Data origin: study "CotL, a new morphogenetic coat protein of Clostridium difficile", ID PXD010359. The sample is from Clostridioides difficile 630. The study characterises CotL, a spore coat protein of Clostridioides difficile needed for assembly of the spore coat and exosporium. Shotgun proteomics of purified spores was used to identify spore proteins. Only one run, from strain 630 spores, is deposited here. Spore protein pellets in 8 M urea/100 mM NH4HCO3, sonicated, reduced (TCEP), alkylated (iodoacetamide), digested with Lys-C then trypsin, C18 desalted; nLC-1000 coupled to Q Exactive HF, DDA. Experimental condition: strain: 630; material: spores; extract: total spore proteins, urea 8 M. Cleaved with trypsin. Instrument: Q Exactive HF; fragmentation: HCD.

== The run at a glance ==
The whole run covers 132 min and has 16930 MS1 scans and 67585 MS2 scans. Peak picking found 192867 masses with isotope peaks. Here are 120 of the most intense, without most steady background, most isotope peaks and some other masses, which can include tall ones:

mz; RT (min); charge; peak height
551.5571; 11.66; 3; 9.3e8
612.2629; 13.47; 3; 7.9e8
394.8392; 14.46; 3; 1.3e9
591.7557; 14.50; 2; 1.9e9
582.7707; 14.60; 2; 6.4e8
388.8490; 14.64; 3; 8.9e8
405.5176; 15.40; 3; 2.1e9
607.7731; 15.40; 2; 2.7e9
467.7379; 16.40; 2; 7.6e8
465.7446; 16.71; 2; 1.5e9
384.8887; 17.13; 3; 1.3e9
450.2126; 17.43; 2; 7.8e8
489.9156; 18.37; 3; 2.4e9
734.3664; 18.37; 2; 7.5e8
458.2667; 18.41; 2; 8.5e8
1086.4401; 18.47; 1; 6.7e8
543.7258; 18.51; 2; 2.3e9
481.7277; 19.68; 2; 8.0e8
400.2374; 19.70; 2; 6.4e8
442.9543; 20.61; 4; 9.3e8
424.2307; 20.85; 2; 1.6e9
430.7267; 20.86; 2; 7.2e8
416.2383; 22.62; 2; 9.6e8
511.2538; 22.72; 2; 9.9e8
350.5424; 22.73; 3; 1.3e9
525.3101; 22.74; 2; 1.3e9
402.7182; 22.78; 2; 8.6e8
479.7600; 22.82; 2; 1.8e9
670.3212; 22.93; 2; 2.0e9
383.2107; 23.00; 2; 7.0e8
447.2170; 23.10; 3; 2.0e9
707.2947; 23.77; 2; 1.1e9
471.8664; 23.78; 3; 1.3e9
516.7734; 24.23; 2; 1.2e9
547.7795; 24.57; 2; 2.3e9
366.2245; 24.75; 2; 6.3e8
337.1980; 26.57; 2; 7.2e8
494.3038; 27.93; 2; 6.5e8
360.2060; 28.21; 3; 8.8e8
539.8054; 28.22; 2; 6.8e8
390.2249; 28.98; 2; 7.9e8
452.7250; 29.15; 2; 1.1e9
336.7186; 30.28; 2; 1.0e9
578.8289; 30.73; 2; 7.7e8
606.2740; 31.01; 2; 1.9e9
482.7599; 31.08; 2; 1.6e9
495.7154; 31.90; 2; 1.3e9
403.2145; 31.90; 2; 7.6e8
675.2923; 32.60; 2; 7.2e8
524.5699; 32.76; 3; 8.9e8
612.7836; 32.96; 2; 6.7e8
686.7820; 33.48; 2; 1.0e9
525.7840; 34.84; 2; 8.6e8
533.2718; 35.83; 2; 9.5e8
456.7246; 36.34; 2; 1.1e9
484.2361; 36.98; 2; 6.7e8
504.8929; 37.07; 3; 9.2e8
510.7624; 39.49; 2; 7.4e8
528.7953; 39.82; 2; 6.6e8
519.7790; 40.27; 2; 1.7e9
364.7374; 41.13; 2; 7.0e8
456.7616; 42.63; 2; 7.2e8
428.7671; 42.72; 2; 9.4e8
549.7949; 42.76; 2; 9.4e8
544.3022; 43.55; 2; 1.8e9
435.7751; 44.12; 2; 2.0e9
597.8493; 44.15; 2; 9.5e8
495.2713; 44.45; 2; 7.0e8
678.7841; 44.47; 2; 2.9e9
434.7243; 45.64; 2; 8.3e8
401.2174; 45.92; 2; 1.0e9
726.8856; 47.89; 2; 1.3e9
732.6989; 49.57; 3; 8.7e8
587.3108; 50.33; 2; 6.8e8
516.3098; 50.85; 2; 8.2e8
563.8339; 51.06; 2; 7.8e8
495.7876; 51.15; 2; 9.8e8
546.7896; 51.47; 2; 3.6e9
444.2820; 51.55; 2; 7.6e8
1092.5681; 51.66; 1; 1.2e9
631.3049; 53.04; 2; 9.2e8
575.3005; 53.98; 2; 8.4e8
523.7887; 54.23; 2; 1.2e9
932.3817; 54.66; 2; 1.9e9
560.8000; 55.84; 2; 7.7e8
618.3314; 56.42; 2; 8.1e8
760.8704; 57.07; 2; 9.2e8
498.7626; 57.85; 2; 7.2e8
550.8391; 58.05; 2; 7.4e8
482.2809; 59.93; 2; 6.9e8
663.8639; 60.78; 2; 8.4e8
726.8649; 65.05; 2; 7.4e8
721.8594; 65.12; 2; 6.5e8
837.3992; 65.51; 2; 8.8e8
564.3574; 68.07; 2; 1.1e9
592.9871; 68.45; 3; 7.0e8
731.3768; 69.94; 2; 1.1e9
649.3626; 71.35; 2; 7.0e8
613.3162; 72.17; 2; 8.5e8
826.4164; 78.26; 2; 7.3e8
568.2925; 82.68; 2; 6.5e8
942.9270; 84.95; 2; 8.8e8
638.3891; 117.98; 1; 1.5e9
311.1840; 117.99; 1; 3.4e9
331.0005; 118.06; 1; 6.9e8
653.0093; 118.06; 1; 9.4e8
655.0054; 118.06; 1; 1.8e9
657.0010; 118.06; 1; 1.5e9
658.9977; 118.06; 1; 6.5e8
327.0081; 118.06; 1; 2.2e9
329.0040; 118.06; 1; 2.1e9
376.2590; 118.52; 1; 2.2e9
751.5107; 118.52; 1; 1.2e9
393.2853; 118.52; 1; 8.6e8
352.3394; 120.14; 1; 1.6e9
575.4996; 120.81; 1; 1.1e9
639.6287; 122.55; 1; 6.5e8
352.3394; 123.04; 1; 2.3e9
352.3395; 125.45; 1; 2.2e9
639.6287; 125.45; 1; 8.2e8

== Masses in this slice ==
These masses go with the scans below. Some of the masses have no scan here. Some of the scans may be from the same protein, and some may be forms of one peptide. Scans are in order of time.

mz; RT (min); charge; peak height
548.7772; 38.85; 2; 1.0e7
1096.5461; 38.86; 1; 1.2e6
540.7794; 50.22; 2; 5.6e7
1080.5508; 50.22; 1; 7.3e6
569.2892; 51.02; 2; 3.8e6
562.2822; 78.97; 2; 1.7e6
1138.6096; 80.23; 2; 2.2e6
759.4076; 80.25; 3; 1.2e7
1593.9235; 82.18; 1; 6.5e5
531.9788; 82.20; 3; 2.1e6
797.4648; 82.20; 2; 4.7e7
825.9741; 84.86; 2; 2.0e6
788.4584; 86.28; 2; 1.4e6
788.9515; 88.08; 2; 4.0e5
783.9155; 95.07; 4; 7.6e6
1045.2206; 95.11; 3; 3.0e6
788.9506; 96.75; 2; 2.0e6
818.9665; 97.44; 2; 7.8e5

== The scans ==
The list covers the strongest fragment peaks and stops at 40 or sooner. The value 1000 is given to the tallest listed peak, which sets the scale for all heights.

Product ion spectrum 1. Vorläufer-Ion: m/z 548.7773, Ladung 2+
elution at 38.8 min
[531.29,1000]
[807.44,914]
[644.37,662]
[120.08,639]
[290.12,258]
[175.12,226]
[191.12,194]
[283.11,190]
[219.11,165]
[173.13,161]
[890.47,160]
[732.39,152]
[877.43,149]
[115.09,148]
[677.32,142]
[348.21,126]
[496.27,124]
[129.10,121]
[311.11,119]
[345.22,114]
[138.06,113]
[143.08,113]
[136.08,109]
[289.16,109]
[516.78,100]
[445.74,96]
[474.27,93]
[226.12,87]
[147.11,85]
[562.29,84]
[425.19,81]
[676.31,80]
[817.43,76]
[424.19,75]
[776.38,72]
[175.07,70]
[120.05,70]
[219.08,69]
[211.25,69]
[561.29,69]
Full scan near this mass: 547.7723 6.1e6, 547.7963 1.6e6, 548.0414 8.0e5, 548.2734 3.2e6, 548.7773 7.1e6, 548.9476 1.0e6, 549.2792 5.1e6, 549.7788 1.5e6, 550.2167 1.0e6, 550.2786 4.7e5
Sequence: AAM(+15.99)YLGEVAR
Probability correct: 99%
Lower-ranked matches: -
Interpreted peaks: y5 at 531.29, y7 at 807.44, y6 at 644.37, b3 at 290.12, y1 at 175.12, int M(+15.99)Y-CO at 283.11, y8-CH4SO at 890.47, a2 at 115.09, int M(+15.99)Y at 311.11, y3 at 345.22, b2 at 143.08, immonium Y at 136.08, parent-CH4SO++ at 516.78, y4 at 474.27, b3-CH4SO at 226.12, int M(+15.99)YL at 424.19, int AM(+15.99) at 219.08

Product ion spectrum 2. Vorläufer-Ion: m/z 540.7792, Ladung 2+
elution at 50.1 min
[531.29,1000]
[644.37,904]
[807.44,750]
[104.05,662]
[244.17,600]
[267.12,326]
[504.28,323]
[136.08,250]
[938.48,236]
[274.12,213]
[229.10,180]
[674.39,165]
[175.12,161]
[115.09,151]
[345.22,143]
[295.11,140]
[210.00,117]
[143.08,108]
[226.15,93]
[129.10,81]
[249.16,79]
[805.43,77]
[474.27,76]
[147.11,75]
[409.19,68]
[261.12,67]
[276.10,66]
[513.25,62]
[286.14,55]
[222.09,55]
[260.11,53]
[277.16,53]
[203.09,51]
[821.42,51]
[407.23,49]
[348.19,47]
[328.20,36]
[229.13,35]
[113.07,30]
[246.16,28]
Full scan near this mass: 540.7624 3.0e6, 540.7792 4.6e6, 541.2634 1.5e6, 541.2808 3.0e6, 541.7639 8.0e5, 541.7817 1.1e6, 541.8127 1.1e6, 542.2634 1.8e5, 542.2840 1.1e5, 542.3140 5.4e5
Against scan 1, this peptide measures about 16.00 Da lighter. Recurring here: that scan's b2, y1, y3, y4, y5, y6 and y7. Shifted by that mass: scan 1's b3 to 274.12.
Sequence: AAMYLGEVAR
Probability correct: 99%
Lower-ranked matches: -
Interpreted peaks: y5 at 531.29, y6 at 644.37, y7 at 807.44, immonium M at 104.05, int MY-CO at 267.12, immonium Y at 136.08, y8 at 938.48, b3 at 274.12, y1 at 175.12, a2 at 115.09, y3 at 345.22, int MY at 295.11, b2 at 143.08, int YL-CO at 249.16, y4 at 474.27, int GEV at 286.14, int YL at 277.16, int AM at 203.09, y2-NH3 at 229.13, y2 at 246.16
Probably mixed in: AGM(+15.99)MGIPYPK/2 at m/z 540.76, with y1 at 147.11, y2 at 244.17, b3 at 276.10, y3 at 407.23, y4 at 504.28, y6 at 674.39, y7 at 805.43

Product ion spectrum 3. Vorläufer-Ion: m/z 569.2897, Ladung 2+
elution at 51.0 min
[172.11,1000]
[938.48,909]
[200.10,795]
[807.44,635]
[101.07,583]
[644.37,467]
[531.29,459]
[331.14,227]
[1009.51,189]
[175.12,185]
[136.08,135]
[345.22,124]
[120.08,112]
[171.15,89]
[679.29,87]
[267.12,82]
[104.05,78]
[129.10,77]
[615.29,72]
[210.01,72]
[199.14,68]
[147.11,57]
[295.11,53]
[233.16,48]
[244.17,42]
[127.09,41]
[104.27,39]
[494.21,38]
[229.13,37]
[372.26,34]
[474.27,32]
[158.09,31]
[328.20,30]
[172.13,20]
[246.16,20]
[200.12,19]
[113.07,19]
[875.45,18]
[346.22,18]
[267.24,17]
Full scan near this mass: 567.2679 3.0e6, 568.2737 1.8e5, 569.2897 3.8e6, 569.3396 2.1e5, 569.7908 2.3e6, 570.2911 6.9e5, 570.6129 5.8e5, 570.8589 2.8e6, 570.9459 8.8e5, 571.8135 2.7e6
Relative to scan 2, the neutral mass is about 57.02 Da heavier. Recurring here: that scan's y1, y2, y3, y4, y5, y6, y7 and y8. Shifted by that mass: scan 2's b2 to 200.10, b3 to 331.14.
Sequence: (+57.02)-AAMYLGEVAR
Probability correct: 85%
Lower-ranked matches: none of these [15%]
Interpreted peaks: a2 at 172.11, y8 at 938.48, b2 at 200.10, y7 at 807.44, a1 at 101.07, y6 at 644.37, y5 at 531.29, b3 at 331.14, y9 at 1009.51, y1 at 175.12, immonium Y at 136.08, y3 at 345.22, int MY-CO at 267.12, immonium M at 104.05, int MY at 295.11, b4 at 494.21, y2-NH3 at 229.13, y4 at 474.27, y1-NH3 at 158.09, y3-NH3 at 328.20, y2 at 246.16

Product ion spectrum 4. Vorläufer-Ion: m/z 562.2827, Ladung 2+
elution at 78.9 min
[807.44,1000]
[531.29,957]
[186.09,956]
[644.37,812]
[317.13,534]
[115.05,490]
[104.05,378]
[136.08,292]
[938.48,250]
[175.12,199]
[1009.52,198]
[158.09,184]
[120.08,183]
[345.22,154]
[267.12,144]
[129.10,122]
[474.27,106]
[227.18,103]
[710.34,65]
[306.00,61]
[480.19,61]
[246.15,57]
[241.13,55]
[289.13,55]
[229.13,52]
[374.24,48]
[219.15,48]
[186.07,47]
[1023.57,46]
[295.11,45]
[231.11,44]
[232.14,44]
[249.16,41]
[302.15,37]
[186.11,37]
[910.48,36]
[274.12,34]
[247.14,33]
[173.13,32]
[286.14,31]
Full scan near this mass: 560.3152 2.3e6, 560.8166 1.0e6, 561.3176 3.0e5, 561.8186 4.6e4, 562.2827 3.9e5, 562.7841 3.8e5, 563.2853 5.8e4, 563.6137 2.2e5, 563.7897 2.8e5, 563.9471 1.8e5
Compared with scan 3, this peptide measures about 14.01 Da lighter. The peaks in common include scan 3's y2, y3, y4, y5, y6, y7, y8 and y9. Moved by the same mass: that scan's b2 to 186.09, b3 to 317.13, b4 to 480.19.
Sequence: (+43.01)-AAMYLGEVAR
Probability correct: 90%
Lower-ranked matches: -
Interpreted peaks: y7 at 807.44, y5 at 531.29, b2 at 186.09, y6 at 644.37, b3 at 317.13, b1 at 115.05, immonium M at 104.05, immonium Y at 136.08, y8 at 938.48, y1 at 175.12, y9 at 1009.52, a2 at 158.09, y3 at 345.22, int MY-CO at 267.12, y4 at 474.27, b4 at 480.19, y2 at 246.15, a3 at 289.13, y2-NH3 at 229.13, int MY at 295.11, int GEV at 286.14

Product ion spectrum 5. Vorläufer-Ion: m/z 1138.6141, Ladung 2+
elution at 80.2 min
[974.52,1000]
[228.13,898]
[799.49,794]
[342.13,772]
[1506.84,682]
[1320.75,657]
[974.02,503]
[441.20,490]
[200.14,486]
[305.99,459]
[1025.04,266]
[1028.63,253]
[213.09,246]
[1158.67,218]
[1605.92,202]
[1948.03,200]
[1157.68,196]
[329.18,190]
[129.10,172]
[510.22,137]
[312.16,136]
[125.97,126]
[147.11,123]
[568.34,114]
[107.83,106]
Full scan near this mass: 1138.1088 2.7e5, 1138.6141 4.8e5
Sequence: NLTPDEVSVYETKPLLESIK at M+1
Probability correct: 90%
Lower-ranked matches: -
Interpreted peaks: y17++ 13C at 974.52, b2 at 228.13, y7 at 799.49, int PDE at 342.13, y13 at 1506.84, y11 at 1320.75, y17++ at 974.02, int PDEV at 441.20, a2 at 200.14, y9 at 1028.63, int PD at 213.09, y14 at 1605.92, y10 at 1157.68, b3 at 329.18, y1-H2O at 129.10, b3-NH3 at 312.16, y1 at 147.11

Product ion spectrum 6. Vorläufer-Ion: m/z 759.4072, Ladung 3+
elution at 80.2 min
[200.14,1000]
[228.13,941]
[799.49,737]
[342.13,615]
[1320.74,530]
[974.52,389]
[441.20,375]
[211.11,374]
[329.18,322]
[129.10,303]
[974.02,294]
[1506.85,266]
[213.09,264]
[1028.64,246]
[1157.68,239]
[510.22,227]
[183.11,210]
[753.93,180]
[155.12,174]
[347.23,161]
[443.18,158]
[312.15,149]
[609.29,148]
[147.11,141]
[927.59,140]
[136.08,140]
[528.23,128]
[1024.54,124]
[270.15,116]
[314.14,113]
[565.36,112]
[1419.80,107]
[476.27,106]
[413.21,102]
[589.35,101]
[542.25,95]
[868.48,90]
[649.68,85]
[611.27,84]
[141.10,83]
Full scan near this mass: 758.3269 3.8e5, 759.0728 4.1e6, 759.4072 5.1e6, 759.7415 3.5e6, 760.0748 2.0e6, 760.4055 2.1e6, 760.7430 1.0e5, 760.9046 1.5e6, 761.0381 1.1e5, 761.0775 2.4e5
Sequence: NLTPDEVSVYETKPLLESIK at M+1
Probability correct: 99%
Lower-ranked matches: -
Interpreted peaks: a2 at 200.14, b2 at 228.13, y7 at 799.49, int PDE at 342.13, y11 at 1320.74, y17++ 13C at 974.52, int PDEV at 441.20, b2-NH3 at 211.11, b3 at 329.18, y1-H2O at 129.10, y17++ at 974.02, y13 at 1506.85, int PD at 213.09, y9 at 1028.64, y10 at 1157.68, y13++ at 753.93, y3 at 347.23, int TPDE at 443.18, b3-NH3 at 312.15, y1 at 147.11, y8 at 927.59, immonium Y at 136.08, int PDEVS at 528.23, y18++ at 1024.54, int TPD at 314.14, y12 at 1419.80, y4 at 476.27, y5 at 589.35, y17+++ at 649.68

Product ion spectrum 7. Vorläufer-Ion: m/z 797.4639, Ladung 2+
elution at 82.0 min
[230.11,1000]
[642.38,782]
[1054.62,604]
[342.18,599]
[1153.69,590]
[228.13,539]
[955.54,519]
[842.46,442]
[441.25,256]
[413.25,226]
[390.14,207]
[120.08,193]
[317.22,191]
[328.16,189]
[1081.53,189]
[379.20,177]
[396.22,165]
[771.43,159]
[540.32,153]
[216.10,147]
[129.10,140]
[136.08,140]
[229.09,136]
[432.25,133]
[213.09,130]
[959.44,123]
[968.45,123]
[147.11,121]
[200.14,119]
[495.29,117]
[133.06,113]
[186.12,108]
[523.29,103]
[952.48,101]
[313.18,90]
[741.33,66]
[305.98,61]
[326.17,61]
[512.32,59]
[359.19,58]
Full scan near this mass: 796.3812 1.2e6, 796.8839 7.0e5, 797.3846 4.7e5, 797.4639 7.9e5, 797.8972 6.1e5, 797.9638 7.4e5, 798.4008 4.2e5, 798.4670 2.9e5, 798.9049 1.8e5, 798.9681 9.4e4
Sequence: LNNVVVIAEPIDGLK
Probability correct: 99%
Lower-ranked matches: -
Interpreted peaks: y6 at 642.38, y10 at 1054.62, b3 at 342.18, y11 at 1153.69, b2 at 228.13, y9 at 955.54, y8 at 842.46, b4 at 441.25, a4 at 413.25, y3 at 317.22, int NNV at 328.16, y7 at 771.43, b5 at 540.32, y1-H2O at 129.10, int NN at 229.09, y4 at 432.25, y1 at 147.11, a2 at 200.14, b5-NH3 at 523.29, int NVV at 313.18, int PID at 326.17, a5 at 512.32

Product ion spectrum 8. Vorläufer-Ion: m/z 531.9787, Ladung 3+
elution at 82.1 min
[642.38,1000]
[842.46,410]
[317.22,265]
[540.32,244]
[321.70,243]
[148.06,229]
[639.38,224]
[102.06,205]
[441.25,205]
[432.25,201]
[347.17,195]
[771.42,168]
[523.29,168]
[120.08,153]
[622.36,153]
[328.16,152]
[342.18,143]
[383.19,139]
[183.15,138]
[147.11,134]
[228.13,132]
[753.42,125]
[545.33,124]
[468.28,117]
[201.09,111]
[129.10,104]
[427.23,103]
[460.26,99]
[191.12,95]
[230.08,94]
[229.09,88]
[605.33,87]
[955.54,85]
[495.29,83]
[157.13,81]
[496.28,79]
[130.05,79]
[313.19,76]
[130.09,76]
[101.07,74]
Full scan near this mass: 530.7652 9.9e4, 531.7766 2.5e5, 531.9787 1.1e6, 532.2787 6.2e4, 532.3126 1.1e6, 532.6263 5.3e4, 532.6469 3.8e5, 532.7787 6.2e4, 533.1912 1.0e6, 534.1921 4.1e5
The same neutral mass as scan 7, at another charge and at about the same time. Shared peaks include that scan's b5, y1, y3, y4, y6, y7, y8 and y9.
Sequence: LNNVVVIAEPIDGLK
Probability correct: 99%
Lower-ranked matches: -
Interpreted peaks: y6 at 642.38, y8 at 842.46, y3 at 317.22, b5 at 540.32, y6++ at 321.70, b6 at 639.38, immonium E at 102.06, b4 at 441.25, y4 at 432.25, y7 at 771.42, b5-NH3 at 523.29, b6-NH3 at 622.36, int NNV at 328.16, b3 at 342.18, int PIDG at 383.19, y1 at 147.11, b2 at 228.13, y7-H2O at 753.42, y5 at 545.33, int AE at 201.09, y1-H2O at 129.10, int NNVV at 427.23, int NN at 229.09, y9 at 955.54, int PIDGL at 496.28, y6-NH3++ at 313.19, y1-NH3 at 130.09

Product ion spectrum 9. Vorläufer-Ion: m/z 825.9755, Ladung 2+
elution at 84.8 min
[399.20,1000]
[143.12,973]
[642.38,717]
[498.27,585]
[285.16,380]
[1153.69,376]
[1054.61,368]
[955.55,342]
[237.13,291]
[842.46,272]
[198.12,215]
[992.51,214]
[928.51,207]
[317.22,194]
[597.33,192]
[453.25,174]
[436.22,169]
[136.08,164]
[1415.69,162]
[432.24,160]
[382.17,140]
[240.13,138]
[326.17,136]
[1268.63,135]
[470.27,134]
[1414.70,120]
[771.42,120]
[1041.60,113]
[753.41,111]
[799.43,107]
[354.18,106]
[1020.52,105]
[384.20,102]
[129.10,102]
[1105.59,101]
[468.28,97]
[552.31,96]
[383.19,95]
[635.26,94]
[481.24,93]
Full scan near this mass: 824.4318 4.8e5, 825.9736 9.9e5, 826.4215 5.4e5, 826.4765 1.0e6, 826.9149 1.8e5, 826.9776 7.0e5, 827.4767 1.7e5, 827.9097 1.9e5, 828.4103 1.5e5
Compared with scan 8, the neutral mass is about 57.02 Da heavier. Recurring here: that scan's y3, y4, y6, y7, y8 and y9. Shifted by that mass: that scan's b2 to 285.16, b3 to 399.20, b4 to 498.27, b5 to 597.33.
Sequence: (+57.02)-LNNVVVIAEPIDGLK
Probability correct: 70%
Lower-ranked matches: none of these [30%]
Interpreted peaks: b3 at 399.20, a1 at 143.12, y6 at 642.38, b4 at 498.27, b2 at 285.16, y11 at 1153.69, y10 at 1054.61, y9 at 955.55, y8 at 842.46, y3 at 317.22, b5 at 597.33, y4 at 432.24, b3-NH3 at 382.17, int PID at 326.17, a4 at 470.27, y7 at 771.42, y7-H2O at 753.41, y1-H2O at 129.10, b4-NH3 at 481.24

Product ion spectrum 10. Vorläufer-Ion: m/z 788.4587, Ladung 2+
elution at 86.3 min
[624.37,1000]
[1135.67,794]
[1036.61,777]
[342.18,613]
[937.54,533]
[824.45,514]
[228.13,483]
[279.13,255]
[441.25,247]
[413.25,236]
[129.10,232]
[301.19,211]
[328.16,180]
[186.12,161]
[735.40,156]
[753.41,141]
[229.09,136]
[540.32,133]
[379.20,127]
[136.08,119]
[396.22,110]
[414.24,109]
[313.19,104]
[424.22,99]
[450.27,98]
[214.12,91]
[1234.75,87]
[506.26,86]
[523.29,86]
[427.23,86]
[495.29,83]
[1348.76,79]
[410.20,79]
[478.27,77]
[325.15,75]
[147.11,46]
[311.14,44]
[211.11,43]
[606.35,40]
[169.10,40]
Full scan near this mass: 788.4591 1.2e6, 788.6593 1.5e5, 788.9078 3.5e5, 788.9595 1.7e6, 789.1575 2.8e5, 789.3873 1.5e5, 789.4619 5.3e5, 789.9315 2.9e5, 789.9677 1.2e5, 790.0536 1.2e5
Against scan 7, the neutral mass is about 18.01 Da lighter. The peaks in common include that scan's b2, b3, b4, b5 and y1. Moved by the same mass: scan 7's y4 to 414.24, y6 to 624.37, y7 to 753.41, y8 to 824.45, y9 to 937.54.
Sequence: LNNVVVIAEPID(-18.01)GLK
Probability correct: 85%
Lower-ranked matches: none of these [15%]
Interpreted peaks: y6 at 624.37, y11 at 1135.67, y10 at 1036.61, b3 at 342.18, y9 at 937.54, y8 at 824.45, b2 at 228.13, b4 at 441.25, a4 at 413.25, y1-H2O at 129.10, int NNV at 328.16, int NV-CO at 186.12, y7-H2O at 735.40, y7 at 753.41, int NN at 229.09, b5 at 540.32, y4-H2O at 396.22, y4 at 414.24, int NVV at 313.19, b4-NH3 at 424.22, int NV at 214.12, y12 at 1234.75, b5-NH3 at 523.29, int NNVV at 427.23, int PID(-18.01)GL at 478.27, b3-NH3 at 325.15, y1 at 147.11, b2-NH3 at 211.11

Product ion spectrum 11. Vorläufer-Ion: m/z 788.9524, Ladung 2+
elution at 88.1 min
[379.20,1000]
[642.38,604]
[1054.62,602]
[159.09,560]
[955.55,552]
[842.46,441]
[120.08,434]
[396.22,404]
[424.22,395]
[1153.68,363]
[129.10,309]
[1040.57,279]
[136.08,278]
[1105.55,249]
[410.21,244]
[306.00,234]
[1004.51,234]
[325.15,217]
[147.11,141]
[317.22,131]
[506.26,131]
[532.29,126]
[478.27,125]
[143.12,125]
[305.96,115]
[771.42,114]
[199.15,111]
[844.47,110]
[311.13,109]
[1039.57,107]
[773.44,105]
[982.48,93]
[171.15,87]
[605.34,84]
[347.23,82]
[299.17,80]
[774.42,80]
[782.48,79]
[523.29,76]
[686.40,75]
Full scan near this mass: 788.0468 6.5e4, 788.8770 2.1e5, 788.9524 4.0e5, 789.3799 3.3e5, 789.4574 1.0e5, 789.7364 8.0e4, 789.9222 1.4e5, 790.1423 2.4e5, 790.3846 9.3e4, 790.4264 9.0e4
Sequence: LN(-17.03)NVVVIAEPIDGLK
Probability correct: 35%
Lower-ranked matches: LNN(-17.03)VVVIAEPIDGLK [35%]; none of these [30%]
Interpreted peaks, assuming the first: y6 at 642.38, y10 at 1054.62, y9 at 955.55, y8 at 842.46, a4 at 396.22, b4 at 424.22, y11 at 1153.68, y1-H2O at 129.10, int N(-17.03)NVV at 410.21, b3 at 325.15, y1 at 147.11, y3 at 317.22, b5-NH3 at 506.26, y7 at 771.42, int N(-17.03)NV at 311.13, b6-NH3 at 605.34, b5 at 523.29

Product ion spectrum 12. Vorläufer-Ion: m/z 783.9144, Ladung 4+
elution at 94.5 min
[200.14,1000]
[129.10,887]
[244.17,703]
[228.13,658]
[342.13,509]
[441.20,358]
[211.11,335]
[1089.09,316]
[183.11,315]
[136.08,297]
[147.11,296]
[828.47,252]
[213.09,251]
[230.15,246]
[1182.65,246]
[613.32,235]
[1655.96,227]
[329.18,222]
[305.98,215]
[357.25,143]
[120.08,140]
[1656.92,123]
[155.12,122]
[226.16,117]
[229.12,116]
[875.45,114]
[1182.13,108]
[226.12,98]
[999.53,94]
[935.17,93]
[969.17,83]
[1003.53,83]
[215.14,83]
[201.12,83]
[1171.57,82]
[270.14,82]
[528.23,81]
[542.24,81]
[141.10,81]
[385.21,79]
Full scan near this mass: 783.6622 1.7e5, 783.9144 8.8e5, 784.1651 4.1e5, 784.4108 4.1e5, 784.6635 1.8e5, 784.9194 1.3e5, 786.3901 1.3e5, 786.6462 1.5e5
Sequence: NLTPDEVSVYETKPLLESIKEYPELPK at M+1
Probability correct: 90%
Lower-ranked matches: -
Interpreted peaks: a2 at 200.14, y1-H2O at 129.10, y2 at 244.17, b2 at 228.13, int PDE at 342.13, int PDEV at 441.20, b2-NH3 at 211.11, y18++ at 1089.09, int SI-H2O at 183.11, immonium Y at 136.08, y1 at 147.11, y14++ at 828.47, int PD at 213.09, int TK at 230.15, b3 at 329.18, y3 at 357.25, y2-H2O at 226.16, int EV at 229.12, y7 at 875.45, y20++ at 1182.13, y24+++ at 935.17, int LT at 215.14, int SI at 201.12, int PDEVS at 528.23

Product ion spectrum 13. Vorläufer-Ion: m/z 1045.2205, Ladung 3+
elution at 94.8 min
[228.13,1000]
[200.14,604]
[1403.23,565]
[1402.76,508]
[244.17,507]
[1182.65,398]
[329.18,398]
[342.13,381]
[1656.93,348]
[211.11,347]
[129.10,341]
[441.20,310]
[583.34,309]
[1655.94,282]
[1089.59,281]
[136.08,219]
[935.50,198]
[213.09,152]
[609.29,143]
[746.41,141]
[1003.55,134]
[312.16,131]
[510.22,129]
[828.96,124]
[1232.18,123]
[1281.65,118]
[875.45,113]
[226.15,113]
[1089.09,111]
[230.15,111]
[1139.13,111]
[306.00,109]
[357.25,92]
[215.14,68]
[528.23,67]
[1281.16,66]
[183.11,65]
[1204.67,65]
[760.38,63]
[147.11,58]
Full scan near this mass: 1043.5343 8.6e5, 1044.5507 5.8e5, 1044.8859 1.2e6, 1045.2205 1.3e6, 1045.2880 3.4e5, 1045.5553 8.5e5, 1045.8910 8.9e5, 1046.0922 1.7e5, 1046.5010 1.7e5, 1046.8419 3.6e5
Sequence: NLTPDEVSVYETKPLLESIKEYPELPK at M+2
Probability correct: 90%
Lower-ranked matches: -
Interpreted peaks: b2 at 228.13, a2 at 200.14, y2 at 244.17, b3 at 329.18, int PDE at 342.13, y14 13C at 1656.93, b2-NH3 at 211.11, y1-H2O at 129.10, int PDEV at 441.20, y5 at 583.34, y14 at 1655.94, y18++ 13C at 1089.59, immonium Y at 136.08, int PD at 213.09, y6 at 746.41, y8 at 1003.55, b3-NH3 at 312.16, y7 at 875.45, y2-H2O at 226.15, y18++ at 1089.09, int TK at 230.15, y3 at 357.25, int LT at 215.14, int PDEVS at 528.23, y1 at 147.11

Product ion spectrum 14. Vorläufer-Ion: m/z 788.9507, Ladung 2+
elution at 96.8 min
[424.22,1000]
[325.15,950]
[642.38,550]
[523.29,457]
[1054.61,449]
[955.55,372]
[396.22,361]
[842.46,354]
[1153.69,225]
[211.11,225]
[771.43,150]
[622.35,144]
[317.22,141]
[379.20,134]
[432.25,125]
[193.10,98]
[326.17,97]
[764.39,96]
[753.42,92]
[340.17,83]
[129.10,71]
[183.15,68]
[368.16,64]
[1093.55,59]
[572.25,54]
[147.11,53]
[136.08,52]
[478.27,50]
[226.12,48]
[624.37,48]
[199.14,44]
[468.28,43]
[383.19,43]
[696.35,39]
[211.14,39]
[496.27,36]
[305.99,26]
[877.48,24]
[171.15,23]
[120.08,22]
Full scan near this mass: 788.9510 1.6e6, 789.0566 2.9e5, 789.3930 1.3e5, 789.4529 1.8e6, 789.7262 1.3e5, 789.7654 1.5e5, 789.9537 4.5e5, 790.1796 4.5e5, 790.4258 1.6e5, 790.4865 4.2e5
Against scan 7, this peptide measures about 17.03 Da lighter. The peaks in common include scan 7's y3, y4, y6, y7, y8, y9, y10 and y11. Moved by the same mass: scan 7's b2 to 211.11, b3 to 325.15, b4 to 424.22, b5 to 523.29.
Sequence: LN(-17.03)NVVVIAEPIDGLK
Probability correct: 65%
Lower-ranked matches: LNN(-17.03)VVVIAEPIDGLK [5%]; none of these [30%]
Interpreted peaks, assuming the first: b4 at 424.22, b3 at 325.15, y6 at 642.38, b5 at 523.29, y10 at 1054.61, y9 at 955.55, a4 at 396.22, y8 at 842.46, y11 at 1153.69, b2 at 211.11, y7 at 771.43, b6 at 622.35, y3 at 317.22, y4 at 432.25, b2-H2O at 193.10, int PID at 326.17, y7-H2O at 753.42, y1-H2O at 129.10, int PI-CO at 183.15, y1 at 147.11, y6-H2O at 624.37, int VV at 199.14, int PIDG at 383.19, int PI at 211.14, int PIDGL at 496.27, int VV-CO at 171.15

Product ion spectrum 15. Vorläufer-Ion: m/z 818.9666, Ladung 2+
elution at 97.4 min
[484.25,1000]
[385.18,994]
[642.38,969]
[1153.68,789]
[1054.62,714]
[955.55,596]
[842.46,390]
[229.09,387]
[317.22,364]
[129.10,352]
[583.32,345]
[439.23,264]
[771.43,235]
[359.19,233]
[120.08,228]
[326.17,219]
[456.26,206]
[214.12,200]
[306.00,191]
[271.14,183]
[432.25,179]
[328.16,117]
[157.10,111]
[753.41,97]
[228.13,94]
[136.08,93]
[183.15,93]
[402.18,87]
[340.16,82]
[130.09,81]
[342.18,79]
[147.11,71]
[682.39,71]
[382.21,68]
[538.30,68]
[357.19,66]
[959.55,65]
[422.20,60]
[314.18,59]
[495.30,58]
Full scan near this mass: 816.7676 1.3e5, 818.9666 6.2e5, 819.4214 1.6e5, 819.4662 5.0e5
Relative to scan 8, the neutral mass is about 43.00 Da heavier. The peaks in common include that scan's y1, y3, y4, y6, y7, y8 and y9. Moved by the same mass: scan 8's b2 to 271.14, b3 to 385.18, b4 to 484.25, b5 to 583.32, b6 to 682.39.
Sequence: (+43.01)-LNNVVVIAEPIDGLK
Probability correct: 90%
Lower-ranked matches: -
Interpreted peaks: b4 at 484.25, b3 at 385.18, y6 at 642.38, y11 at 1153.68, y10 at 1054.62, y9 at 955.55, y8 at 842.46, int NN at 229.09, y3 at 317.22, a1 at 129.10, b5 at 583.32, y7 at 771.43, int PID at 326.17, a4 at 456.26, int NV at 214.12, b2 at 271.14, y4 at 432.25, int NNV at 328.16, b1 at 157.10, y7-H2O at 753.41, y1-NH3 at 130.09, y1 at 147.11, b6 at 682.39, a3 at 357.19

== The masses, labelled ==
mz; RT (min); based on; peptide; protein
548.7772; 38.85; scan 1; AAM(+15.99)YLGEVAR; grdE
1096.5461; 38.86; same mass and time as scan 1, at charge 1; AAM(+15.99)YLGEVAR; grdE
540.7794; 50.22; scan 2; AAMYLGEVAR; grdE
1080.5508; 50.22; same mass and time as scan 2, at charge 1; AAMYLGEVAR; grdE
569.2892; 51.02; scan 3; (+57.02)-AAMYLGEVAR; grdE
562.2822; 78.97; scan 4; (+43.01)-AAMYLGEVAR; grdE
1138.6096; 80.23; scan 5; NLTPDEVSVYETKPLLESIK at M+1; grdE
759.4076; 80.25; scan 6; NLTPDEVSVYETKPLLESIK at M+1; grdE
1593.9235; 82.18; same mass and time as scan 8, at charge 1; LNNVVVIAEPIDGLK; grdE
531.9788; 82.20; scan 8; LNNVVVIAEPIDGLK; grdE
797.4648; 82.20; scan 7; LNNVVVIAEPIDGLK; grdE
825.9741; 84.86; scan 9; (+57.02)-LNNVVVIAEPIDGLK (uncertain); grdE, if the peptide is right
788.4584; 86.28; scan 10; LNNVVVIAEPID(-18.01)GLK; grdE
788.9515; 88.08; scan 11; LN(-17.03)NVVVIAEPIDGLK (only a guess); grdE, if the peptide is right
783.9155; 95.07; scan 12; NLTPDEVSVYETKPLLESIKEYPELPK at M+1; grdE
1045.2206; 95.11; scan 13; NLTPDEVSVYETKPLLESIKEYPELPK at M+2; grdE
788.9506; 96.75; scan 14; LN(-17.03)NVVVIAEPIDGLK (uncertain); grdE, if the peptide is right
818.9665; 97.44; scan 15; (+43.01)-LNNVVVIAEPIDGLK; grdE

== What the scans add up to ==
- Scans 1, 2, 3, 4, 5, 6, 7, 8, 10, 12, 13 and 15: 4 peptides of Glycine reductase complex component B subunits alpha and beta (Selenoprotein PB alpha/beta) (grdE, Q185M5). These scans cover residues 131-145 and 160-196 of its 428 residues. Scans 9, 11 and 14 may belong here too.